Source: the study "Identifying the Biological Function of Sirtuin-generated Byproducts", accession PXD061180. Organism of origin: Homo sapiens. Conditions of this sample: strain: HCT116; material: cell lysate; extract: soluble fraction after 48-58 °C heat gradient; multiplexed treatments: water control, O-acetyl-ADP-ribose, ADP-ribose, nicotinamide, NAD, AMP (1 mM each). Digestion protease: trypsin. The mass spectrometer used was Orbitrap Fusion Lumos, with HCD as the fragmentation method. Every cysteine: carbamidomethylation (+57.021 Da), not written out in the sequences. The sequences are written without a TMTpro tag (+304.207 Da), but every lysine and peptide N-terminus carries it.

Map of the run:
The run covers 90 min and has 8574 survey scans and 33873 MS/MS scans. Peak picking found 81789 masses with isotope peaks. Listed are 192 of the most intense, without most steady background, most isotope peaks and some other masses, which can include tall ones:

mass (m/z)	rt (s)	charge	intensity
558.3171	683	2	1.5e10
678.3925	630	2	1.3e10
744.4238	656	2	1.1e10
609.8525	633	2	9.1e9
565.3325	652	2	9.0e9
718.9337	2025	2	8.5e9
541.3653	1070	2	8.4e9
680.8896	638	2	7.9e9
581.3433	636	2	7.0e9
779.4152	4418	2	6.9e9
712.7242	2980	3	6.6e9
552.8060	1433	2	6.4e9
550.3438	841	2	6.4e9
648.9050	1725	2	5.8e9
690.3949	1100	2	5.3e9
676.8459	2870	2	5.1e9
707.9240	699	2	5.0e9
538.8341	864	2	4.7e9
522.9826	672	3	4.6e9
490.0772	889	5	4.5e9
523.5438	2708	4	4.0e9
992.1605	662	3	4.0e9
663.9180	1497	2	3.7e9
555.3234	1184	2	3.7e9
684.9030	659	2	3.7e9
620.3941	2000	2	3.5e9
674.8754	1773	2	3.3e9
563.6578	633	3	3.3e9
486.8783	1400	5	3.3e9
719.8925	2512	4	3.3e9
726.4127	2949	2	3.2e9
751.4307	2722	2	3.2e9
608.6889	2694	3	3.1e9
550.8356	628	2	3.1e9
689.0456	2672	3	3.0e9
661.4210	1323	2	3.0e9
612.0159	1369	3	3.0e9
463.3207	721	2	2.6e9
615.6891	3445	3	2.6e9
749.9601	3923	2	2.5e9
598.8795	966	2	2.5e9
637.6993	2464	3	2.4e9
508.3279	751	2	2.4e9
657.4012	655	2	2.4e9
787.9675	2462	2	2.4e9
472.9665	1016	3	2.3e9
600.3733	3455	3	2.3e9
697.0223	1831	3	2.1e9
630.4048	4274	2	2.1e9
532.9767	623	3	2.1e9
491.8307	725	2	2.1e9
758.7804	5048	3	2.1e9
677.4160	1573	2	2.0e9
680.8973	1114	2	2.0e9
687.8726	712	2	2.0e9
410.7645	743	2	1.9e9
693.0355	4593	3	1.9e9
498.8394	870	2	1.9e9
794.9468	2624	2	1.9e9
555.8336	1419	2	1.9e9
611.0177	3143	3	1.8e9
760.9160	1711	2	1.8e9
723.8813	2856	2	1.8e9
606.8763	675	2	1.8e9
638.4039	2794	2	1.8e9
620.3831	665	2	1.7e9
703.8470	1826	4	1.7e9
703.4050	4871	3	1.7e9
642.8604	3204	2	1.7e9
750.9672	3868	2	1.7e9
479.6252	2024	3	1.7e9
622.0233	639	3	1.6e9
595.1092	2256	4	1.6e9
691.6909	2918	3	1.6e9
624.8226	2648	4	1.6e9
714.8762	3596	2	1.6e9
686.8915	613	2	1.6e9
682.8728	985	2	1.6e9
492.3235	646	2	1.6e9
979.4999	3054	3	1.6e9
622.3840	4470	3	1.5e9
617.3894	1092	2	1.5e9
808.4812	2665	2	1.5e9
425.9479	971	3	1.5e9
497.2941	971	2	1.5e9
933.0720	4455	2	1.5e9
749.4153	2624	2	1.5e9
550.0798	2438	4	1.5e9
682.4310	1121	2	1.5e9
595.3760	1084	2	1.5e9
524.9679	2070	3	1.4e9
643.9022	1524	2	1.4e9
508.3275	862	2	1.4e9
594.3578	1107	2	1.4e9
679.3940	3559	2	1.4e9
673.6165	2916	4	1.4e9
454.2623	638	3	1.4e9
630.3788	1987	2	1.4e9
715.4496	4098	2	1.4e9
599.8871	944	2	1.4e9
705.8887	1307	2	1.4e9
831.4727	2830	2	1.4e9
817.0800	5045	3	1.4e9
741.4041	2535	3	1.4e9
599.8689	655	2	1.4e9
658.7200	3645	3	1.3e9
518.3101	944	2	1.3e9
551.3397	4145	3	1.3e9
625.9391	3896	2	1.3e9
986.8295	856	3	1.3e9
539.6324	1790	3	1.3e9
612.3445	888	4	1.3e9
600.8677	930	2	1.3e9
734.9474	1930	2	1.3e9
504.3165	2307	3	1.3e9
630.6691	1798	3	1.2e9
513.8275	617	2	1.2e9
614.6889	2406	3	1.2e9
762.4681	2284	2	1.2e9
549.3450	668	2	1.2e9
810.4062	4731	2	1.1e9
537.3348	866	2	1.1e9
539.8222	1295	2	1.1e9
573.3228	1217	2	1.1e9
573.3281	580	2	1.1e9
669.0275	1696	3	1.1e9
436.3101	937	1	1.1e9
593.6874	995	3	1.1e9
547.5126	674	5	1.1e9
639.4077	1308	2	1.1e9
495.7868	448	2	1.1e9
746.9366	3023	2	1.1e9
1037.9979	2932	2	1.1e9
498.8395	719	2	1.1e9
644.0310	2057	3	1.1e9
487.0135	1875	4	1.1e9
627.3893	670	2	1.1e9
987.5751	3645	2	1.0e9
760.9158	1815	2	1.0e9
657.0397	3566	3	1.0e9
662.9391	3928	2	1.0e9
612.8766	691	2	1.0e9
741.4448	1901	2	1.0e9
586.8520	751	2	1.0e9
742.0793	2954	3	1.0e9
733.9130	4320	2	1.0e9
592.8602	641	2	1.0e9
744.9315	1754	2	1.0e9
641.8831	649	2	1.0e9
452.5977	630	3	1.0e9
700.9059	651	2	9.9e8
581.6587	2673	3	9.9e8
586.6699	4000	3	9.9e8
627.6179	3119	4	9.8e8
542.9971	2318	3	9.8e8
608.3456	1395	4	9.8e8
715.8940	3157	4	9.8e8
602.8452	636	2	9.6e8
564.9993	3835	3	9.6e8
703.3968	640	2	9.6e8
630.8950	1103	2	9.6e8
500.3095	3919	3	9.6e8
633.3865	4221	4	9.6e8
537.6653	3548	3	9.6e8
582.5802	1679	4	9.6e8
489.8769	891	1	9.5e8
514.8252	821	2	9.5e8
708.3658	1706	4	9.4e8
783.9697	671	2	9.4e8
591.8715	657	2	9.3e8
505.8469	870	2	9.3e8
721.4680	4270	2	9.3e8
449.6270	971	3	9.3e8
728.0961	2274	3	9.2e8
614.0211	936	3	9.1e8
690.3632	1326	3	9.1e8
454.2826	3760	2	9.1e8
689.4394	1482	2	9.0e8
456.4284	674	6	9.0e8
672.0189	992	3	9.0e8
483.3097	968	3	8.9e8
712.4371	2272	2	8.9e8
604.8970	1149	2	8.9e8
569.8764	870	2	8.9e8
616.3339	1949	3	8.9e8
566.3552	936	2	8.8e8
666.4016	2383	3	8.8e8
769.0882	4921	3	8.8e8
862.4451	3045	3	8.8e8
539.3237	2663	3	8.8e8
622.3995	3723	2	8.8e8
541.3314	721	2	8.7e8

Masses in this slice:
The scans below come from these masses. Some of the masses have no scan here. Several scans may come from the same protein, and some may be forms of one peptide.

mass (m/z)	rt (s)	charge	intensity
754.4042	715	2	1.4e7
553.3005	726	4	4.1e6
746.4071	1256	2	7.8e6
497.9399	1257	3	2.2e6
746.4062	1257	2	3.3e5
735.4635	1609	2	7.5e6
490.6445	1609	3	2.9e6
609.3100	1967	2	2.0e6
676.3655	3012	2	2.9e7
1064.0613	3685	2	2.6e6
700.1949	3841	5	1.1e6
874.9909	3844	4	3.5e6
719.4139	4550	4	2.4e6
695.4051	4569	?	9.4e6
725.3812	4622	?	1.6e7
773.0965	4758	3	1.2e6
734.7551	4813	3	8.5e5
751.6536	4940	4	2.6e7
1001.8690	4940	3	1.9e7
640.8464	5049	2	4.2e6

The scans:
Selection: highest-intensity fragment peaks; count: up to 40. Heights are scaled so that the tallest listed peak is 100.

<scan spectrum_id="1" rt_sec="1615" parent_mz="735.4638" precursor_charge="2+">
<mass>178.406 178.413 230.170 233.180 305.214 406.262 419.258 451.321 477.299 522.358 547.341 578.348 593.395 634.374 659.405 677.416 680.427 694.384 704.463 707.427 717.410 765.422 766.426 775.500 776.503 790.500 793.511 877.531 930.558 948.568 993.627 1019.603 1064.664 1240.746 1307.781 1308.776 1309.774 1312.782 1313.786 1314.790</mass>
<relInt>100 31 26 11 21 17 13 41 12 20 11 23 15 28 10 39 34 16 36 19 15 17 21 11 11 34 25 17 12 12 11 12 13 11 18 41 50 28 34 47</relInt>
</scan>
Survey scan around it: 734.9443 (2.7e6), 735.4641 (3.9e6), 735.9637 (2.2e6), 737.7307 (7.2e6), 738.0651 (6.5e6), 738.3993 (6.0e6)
Call: TATVISAAK - 0.99
What each peak is: 305.214 whole tag, 406.262 b1, 451.321 y1, 477.299 b2, 522.358 y2, 578.348 b3, 593.395 y3, 659.405 b4-H2O, 677.416 b4, 680.427 y4, 775.500 y5-H2O, 790.500 b5, 793.511 y5, 877.531 b6, 930.558 b7-H2O, 948.568 b7, 993.627 y7, 1019.603 b8, 1064.664 y8

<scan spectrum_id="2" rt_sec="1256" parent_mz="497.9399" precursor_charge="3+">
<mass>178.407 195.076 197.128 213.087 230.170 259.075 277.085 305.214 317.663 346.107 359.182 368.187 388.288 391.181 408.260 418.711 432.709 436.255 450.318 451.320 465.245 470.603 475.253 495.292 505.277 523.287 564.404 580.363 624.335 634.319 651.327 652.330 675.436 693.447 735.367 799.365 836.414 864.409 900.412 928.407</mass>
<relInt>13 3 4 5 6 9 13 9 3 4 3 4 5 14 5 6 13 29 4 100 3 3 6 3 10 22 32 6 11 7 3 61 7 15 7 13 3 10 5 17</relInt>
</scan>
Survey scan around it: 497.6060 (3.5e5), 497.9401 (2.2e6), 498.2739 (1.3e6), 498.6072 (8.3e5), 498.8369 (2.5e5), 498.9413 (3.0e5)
Call: MSEM(+15.99)ELK - 0.99
What each peak is: 259.075 EM(+15.99)-H2O internal, 277.085 EM(+15.99) internal, 305.214 whole tag, 408.260 a1, 436.255 b1, 451.320 y1, 495.292 a2, 505.277 b2-H2O, 523.287 b2, 564.404 y2, 624.335 a3, 634.319 b3-H2O, 652.330 b3, 675.436 y3-H2O, 693.447 y3, 735.367 b4-CH4SO, 799.365 b4, 864.409 b5-CH4SO, 900.412 a5, 928.407 b5

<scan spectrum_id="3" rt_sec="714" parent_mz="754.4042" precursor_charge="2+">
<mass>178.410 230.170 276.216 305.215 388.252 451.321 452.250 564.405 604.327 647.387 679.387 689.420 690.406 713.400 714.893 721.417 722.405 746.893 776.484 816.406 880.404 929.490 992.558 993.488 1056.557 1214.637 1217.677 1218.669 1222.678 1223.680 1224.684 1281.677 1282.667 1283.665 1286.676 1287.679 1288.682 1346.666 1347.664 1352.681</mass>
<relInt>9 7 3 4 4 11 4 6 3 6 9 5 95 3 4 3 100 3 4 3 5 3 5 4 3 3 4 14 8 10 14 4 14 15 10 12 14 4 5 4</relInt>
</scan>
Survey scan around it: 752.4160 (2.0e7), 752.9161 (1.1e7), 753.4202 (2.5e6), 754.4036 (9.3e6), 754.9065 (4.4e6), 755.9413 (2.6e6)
Compared with scan 2, this peptide measures about 16.00 Da heavier. Recurring here: that scan's y1 and y2. Shifted by that mass: scan 2's b1 to 452.250.
Call: M(+15.99)SEM(+15.99)ELK - 0.90
What each peak is: 305.215 whole tag, 451.321 y1, 452.250 b1, 564.405 y2, 604.327 b3-CH4SO, 722.405 p-CH4SO^2, 776.484 y4-CH4SO, 880.404 b5-CH4SO, 992.558 y6-CH4SO, 993.488 b6-CH4SO, 1056.557 y6

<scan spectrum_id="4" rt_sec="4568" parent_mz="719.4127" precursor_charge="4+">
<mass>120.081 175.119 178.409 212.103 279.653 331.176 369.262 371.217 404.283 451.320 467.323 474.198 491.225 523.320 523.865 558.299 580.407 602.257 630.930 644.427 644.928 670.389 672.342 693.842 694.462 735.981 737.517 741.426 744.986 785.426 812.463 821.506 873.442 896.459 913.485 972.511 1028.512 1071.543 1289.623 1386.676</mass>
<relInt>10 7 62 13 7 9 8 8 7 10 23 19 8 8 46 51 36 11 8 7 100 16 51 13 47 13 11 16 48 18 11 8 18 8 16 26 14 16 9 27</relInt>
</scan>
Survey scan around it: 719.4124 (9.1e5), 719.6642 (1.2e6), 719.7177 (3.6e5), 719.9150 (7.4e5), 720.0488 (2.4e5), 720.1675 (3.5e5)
Call: KPVILEVTPGGFDQINPATNR - 0.99
What each peak is: 120.081 imm F, 175.119 y1, 212.103 NP internal, 279.653 y5^2, 369.262 b1^2, 467.323 b3^2, 474.198 PGGFD internal, 523.865 b4^2, 558.299 y5, 580.407 b5^2, 602.257 PGGFDQ internal, 644.928 b6^2, 672.342 y6, 693.842 y13^2, 694.462 b7^2, 735.981 b8-H2O^2, 737.517 b1, 744.986 b8^2, 785.426 y7, 896.459 y8-NH3, 913.485 y8, 1028.512 y9, 1289.623 y12, 1386.676 y13

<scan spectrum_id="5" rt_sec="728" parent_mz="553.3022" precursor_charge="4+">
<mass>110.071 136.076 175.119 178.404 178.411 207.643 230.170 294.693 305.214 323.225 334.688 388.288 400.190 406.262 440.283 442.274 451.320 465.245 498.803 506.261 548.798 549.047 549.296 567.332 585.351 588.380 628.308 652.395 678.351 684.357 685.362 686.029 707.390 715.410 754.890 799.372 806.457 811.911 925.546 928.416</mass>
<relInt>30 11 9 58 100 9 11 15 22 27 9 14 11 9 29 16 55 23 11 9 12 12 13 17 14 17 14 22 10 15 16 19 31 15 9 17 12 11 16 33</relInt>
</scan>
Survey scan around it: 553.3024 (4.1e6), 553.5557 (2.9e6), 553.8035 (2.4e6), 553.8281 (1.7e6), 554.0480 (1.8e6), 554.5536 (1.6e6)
Call: HTPASHPDHPLLQDALR with an M+1 precursor - 0.50
What each peak is: 110.071 imm H, 175.119 y1, 305.214 whole tag, 442.274 b1, 548.798 p-NH3^4, 549.047 p-NH3^4 isotope, 549.296 p-NH3^4 2nd isotope, 715.410 y6, 925.546 y8

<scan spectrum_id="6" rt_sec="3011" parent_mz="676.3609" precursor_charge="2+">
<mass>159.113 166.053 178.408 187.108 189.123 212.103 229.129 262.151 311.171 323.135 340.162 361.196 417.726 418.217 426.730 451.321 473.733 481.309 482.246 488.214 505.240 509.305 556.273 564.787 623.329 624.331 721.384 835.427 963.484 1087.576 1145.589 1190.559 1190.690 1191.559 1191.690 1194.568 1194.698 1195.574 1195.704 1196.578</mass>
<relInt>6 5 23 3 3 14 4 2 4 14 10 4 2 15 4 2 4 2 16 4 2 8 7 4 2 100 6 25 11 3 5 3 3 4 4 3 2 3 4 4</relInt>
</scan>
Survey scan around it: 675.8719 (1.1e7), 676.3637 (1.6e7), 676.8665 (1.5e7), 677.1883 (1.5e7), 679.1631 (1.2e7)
Call: GFDPNQLSVA - 0.99
What each peak is: 159.113 SV-CO internal, 187.108 SV internal, 189.123 y2, 212.103 PN internal, 340.162 PNQ internal, 481.309 a2, 509.305 b2, 624.331 b3, 721.384 b4, 835.427 b5, 963.484 b6, 1145.589 b8-H2O

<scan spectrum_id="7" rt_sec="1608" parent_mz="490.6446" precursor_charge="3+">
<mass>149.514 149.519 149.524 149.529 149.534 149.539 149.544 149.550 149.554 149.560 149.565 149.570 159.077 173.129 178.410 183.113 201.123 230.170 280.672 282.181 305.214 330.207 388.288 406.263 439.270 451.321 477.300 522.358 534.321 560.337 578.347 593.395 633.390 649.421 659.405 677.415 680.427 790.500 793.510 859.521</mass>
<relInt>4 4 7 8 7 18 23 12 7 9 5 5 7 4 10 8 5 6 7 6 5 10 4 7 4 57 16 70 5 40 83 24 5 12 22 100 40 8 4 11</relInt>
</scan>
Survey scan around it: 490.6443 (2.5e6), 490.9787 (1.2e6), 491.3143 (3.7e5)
The same neutral mass as scan 1, at another charge and at about the same time. Recurring here: that scan's b3, b4, b5, y1, y2, y3, y4 and y5.
Call: TATVISAAK - 0.99
What each peak is: 159.077 SA internal, 173.129 TV-CO internal, 183.113 TV-H2O internal, 201.123 TV internal, 305.214 whole tag, 406.263 b1, 451.321 y1, 477.300 b2, 522.358 y2, 560.337 b3-H2O, 578.347 b3, 593.395 y3, 649.421 a4, 659.405 b4-H2O, 677.415 b4, 680.427 y4, 790.500 b5, 793.510 y5, 859.521 b6-H2O

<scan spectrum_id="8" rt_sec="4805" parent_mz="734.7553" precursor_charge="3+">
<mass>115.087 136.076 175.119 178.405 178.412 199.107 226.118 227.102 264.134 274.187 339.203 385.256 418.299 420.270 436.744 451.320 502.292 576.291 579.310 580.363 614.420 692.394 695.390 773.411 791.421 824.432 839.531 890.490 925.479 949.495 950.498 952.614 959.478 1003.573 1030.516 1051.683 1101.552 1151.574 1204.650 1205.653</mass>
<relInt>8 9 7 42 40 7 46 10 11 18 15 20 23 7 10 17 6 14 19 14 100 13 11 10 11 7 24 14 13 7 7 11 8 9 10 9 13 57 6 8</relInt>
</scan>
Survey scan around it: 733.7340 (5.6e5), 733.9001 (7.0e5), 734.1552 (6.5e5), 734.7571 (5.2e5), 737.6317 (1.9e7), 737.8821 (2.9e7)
Call: LPVPQLVPETEDEK - 0.99
What each peak is: 199.107 PE-CO internal, 226.118 PQ internal, 227.102 PE internal, 339.203 PQL internal, 418.299 b1, 451.320 y1, 576.291 y7^2, 580.363 y2, 614.420 b3, 695.390 y3, 824.432 y4, 839.531 b5, 925.479 y5, 952.614 b6, 1051.683 b7, 1151.574 y7

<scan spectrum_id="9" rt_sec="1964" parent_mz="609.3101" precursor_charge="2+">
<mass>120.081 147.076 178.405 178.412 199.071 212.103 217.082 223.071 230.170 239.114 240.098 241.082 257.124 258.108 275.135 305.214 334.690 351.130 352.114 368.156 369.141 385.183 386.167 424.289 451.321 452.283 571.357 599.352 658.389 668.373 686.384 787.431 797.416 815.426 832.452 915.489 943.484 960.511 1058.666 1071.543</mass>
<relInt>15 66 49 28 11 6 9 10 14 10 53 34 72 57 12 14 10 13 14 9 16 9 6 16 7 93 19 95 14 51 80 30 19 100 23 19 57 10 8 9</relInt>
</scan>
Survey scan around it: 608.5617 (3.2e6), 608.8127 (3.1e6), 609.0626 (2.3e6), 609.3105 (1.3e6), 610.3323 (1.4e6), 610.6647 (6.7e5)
Call: FFSEQQQ - 0.99
What each peak is: 120.081 imm F, 147.076 y1, 199.071 SE-H2O internal, 217.082 SE internal, 257.124 y2-H2O, 258.108 y2-NH3, 275.135 y2, 305.214 whole tag, 385.183 y3-H2O, 386.167 y3-NH3, 424.289 a1, 452.283 b1, 571.357 a2, 599.352 b2, 658.389 a3, 668.373 b3-H2O, 686.384 b3, 787.431 a4, 797.416 b4-H2O, 815.426 b4, 915.489 a5, 943.484 b5, 1071.543 b6

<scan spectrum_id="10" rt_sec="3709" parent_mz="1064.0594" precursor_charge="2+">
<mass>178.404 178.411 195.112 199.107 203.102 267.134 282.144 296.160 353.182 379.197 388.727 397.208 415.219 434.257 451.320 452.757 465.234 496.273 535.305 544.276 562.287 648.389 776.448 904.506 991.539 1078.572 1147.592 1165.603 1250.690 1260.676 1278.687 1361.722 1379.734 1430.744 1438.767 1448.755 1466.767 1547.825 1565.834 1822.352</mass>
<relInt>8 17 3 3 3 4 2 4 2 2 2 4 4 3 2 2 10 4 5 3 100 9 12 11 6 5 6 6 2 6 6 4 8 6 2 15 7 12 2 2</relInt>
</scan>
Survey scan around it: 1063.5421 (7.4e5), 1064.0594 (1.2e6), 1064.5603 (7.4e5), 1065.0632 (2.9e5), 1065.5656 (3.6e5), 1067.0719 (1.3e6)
Call: ETIQQSSSLTSVPPTTF - 0.99
What each peak is: 195.112 PP internal, 199.107 PT internal, 203.102 TT internal, 267.134 y2, 296.160 PPT internal, 397.208 PPTT internal, 434.257 b1, 465.234 y4, 535.305 b2, 544.276 y5-H2O, 562.287 y5, 648.389 b3, 776.448 b4, 904.506 b5, 991.539 b6, 1078.572 b7, 1147.592 b8-H2O, 1165.603 b8, 1250.690 a9, 1260.676 b9-H2O, 1278.687 b9, 1361.722 b10-H2O, 1379.734 b10, 1438.767 a11, 1448.755 b11-H2O, 1466.767 b11, 1547.825 b12-H2O, 1565.834 b12

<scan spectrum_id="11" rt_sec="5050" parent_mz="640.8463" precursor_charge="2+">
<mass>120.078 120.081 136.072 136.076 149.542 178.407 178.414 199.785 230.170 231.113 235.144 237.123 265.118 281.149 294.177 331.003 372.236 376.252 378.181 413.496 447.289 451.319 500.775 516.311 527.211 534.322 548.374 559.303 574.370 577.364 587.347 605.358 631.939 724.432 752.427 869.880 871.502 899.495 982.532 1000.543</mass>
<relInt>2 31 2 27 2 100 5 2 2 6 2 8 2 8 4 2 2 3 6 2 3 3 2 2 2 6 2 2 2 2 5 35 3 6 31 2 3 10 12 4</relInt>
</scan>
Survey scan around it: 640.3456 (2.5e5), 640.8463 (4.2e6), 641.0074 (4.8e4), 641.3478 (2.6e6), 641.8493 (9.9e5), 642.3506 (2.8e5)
Call: AASAFFTYV - 0.99
What each peak is: 120.081 imm F, 136.076 imm Y, 237.123 TY-CO internal, 265.118 TY internal, 281.149 y2, 376.252 b1, 447.289 b2, 516.311 b3-H2O, 534.322 b3, 577.364 a4, 587.347 b4-H2O, 605.358 b4, 724.432 a5, 752.427 b5, 871.502 a6, 899.495 b6, 982.532 b7-H2O, 1000.543 b7

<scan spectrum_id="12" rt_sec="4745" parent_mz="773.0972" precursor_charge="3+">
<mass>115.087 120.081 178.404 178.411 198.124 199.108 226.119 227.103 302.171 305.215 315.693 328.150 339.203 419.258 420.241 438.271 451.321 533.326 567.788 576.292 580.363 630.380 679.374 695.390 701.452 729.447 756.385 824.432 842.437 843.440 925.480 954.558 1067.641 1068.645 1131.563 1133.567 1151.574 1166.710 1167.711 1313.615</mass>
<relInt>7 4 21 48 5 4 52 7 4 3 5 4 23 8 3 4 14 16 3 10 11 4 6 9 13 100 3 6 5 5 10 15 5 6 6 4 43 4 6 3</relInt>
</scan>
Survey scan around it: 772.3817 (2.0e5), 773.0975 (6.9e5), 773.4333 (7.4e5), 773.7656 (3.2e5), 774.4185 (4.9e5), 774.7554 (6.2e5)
Relative to scan 8, this peptide measures about 115.03 Da heavier. Shared peaks include that scan's y1, y2, y3, y4, y5, y7 and y7^2. Moved by the same mass: that scan's b1 to 533.326 (b2 here), b3 to 729.447 (b4 here), b5 to 954.558 (b6 here), b6 to 1067.641 (b7 here), b7 to 1166.710 (b8 here).
Call: S(+27.99)LPVPQLVPETEDEK - 0.90
What each peak is: 198.124 PQ-CO internal, 199.108 PE-CO internal, 226.119 PQ internal, 227.103 PE internal, 305.215 whole tag, 328.150 PET internal, 339.203 PQL internal, 420.241 b1, 438.271 VPQL internal, 451.321 y1, 533.326 b2, 576.292 y7^2, 580.363 y2, 630.380 b3, 695.390 y3, 701.452 a4, 729.447 b4, 824.432 y4, 925.480 y5, 954.558 b6, 1067.641 b7, 1068.645 b7 isotope, 1133.567 y7-H2O, 1151.574 y7, 1166.710 b8

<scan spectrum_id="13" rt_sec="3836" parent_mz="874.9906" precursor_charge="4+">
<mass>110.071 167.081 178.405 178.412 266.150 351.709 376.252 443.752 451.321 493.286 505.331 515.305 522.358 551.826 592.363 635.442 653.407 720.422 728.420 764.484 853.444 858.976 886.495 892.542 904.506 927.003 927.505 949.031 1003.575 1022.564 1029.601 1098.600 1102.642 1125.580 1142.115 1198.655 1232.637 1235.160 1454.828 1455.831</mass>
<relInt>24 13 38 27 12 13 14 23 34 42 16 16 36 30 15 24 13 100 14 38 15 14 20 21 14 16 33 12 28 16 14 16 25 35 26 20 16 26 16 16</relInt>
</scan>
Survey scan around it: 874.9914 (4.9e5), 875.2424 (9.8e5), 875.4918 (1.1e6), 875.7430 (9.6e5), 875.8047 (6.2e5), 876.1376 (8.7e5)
Call: SLSQPSVVLSGTAIHNFPTVQHQELAK - 0.99
What each peak is: 110.071 imm H, 451.321 y1, 505.331 b2, 515.305 y6^2, 522.358 y2, 592.363 b3, 635.442 y3, 720.422 b4, 764.484 y4, 886.495 b6-H2O, 892.542 y5, 904.506 b6, 927.003 y13^2, 927.505 y13^2 isotope, 1003.575 b7, 1029.601 y6, 1102.642 b8, 1454.828 y10, 1455.831 y10 isotope

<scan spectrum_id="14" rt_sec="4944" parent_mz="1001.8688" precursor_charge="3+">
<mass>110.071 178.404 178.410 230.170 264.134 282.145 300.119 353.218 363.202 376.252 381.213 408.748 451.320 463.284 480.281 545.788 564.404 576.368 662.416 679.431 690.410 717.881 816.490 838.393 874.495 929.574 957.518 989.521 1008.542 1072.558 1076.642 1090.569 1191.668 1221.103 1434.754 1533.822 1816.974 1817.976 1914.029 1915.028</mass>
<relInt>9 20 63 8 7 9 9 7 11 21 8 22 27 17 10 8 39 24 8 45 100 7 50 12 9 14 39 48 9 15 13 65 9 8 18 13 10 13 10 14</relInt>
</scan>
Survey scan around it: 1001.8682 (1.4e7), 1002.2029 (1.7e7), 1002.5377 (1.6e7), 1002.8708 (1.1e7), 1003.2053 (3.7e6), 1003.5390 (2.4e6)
Call: ASLNPSDTPPSVVNEDFLHDLK - 0.99
What each peak is: 110.071 imm H, 264.134 PPS-H2O internal, 282.145 PPS internal, 300.119 PSD internal, 376.252 b1, 381.213 PPSV internal, 408.748 y4^2, 451.320 y1, 463.284 b2, 480.281 PPSVV internal, 564.404 y2, 576.368 b3, 662.416 a4, 679.431 y3, 690.410 b4, 717.881 y9^2, 816.490 y4, 874.495 b6, 929.574 y5, 957.518 y14^2, 989.521 b7, 1072.558 b8-H2O, 1076.642 y6, 1090.569 b8, 1191.668 y7, 1434.754 y9, 1533.822 y10, 1816.974 y13, 1817.976 y13 isotope, 1914.029 y14, 1915.028 y14 isotope

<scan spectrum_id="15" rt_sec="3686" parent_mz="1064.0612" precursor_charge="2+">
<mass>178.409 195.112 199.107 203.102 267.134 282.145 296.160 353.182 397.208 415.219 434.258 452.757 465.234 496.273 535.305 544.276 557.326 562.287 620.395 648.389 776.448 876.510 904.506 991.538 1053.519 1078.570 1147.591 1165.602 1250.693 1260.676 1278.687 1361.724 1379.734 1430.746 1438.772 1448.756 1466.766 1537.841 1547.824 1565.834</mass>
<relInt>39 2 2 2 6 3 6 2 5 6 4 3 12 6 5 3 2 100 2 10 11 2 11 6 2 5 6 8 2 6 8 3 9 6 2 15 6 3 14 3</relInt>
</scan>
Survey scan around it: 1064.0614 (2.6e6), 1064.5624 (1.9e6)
Same precursor as scan 10 and at about the same time. Recurring here: scan 10's b8, b9, b10, b11, b12, y2, y4 and y5.
Call: ETIQQSSSLTSVPPTTF - 0.99
What each peak is: 195.112 PP internal, 199.107 PT internal, 203.102 TT internal, 267.134 y2, 296.160 PPT internal, 397.208 PPTT internal, 434.258 b1, 465.234 y4, 535.305 b2, 544.276 y5-H2O, 562.287 y5, 620.395 a3, 648.389 b3, 776.448 b4, 876.510 a5, 904.506 b5, 991.538 b6, 1078.570 b7, 1147.591 b8-H2O, 1165.602 b8, 1250.693 a9, 1260.676 b9-H2O, 1278.687 b9, 1361.724 b10-H2O, 1379.734 b10, 1438.772 a11, 1448.756 b11-H2O, 1466.766 b11, 1537.841 a12, 1547.824 b12-H2O, 1565.834 b12

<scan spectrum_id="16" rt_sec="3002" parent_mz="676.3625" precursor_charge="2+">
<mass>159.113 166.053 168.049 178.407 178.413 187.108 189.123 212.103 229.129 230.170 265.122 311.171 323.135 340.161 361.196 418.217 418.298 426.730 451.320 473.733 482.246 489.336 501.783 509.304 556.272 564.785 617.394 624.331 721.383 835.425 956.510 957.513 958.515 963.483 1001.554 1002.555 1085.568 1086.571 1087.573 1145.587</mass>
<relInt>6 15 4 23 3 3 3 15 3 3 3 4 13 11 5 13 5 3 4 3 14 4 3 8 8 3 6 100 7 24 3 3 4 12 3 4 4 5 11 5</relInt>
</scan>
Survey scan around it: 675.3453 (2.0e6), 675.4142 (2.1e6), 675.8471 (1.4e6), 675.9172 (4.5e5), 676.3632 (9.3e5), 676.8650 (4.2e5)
Same precursor as scan 6 and at about the same time. Shared peaks include scan 6's b2, b3, b4, b5, b6 and y2.
Call: GFDPNQLSVA - 0.99
What each peak is: 159.113 SV-CO internal, 187.108 SV internal, 189.123 y2, 212.103 PN internal, 340.161 PNQ internal, 509.304 b2, 624.331 b3, 721.383 b4, 835.425 b5, 963.483 b6, 1145.587 b8-H2O

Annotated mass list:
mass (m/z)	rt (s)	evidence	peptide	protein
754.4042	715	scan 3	M(+15.99)SEM(+15.99)ELK	PRRC2C
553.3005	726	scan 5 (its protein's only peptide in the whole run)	HTPASHPDHPLLQDALR with an M+1 precursor (only a guess)	BCR, if the peptide is right (rests on one peptide)
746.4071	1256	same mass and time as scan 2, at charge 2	MSEM(+15.99)ELK	PRRC2C
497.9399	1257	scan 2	MSEM(+15.99)ELK	PRRC2C
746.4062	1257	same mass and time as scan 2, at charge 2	MSEM(+15.99)ELK	PRRC2C
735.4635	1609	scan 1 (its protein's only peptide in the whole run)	TATVISAAK	BCAS3 (rests on one peptide)
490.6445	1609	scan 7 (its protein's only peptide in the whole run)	TATVISAAK	BCAS3 (rests on one peptide)
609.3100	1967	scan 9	FFSEQQQ	PRRC2C
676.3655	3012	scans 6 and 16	GFDPNQLSVA	AGPS
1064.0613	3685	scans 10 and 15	ETIQQSSSLTSVPPTTF	PRRC2C
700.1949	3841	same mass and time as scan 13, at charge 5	SLSQPSVVLSGTAIHNFPTVQHQELAK	PRRC2C
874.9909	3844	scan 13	SLSQPSVVLSGTAIHNFPTVQHQELAK	PRRC2C
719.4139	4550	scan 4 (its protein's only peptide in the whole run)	KPVILEVTPGGFDQINPATNR	DNAJC13 (rests on one peptide)
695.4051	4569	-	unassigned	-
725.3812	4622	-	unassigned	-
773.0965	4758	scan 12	S(+27.99)LPVPQLVPETEDEK	ACOT7
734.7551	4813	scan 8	LPVPQLVPETEDEK	ACOT7
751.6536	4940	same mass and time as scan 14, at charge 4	ASLNPSDTPPSVVNEDFLHDLK	AGPS
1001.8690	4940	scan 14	ASLNPSDTPPSVVNEDFLHDLK	AGPS
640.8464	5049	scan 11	AASAFFTYV	ACOT7

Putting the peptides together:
- Scans 2, 3, 9, 10, 13 and 15: 4 peptides of Protein PRRC2C (PRRC2C, Q9Y520). These scans cover residues 2228-2244, 2477-2503, 2655-2661 and 2824-2830 of its 2896 residues.
- Scans 6, 14 and 16: 2 peptides of Alkyldihydroxyacetonephosphate synthase, peroxisomal (AGPS, O00116). These scans cover residues 148-169 and 457-466 of its 658 residues.
- Scans 8, 11 and 12: 3 peptides of Cytosolic acyl coenzyme A thioester hydrolase (ACOT7, O00154). These scans cover residues 325-333 and 341-355 of its 380 residues.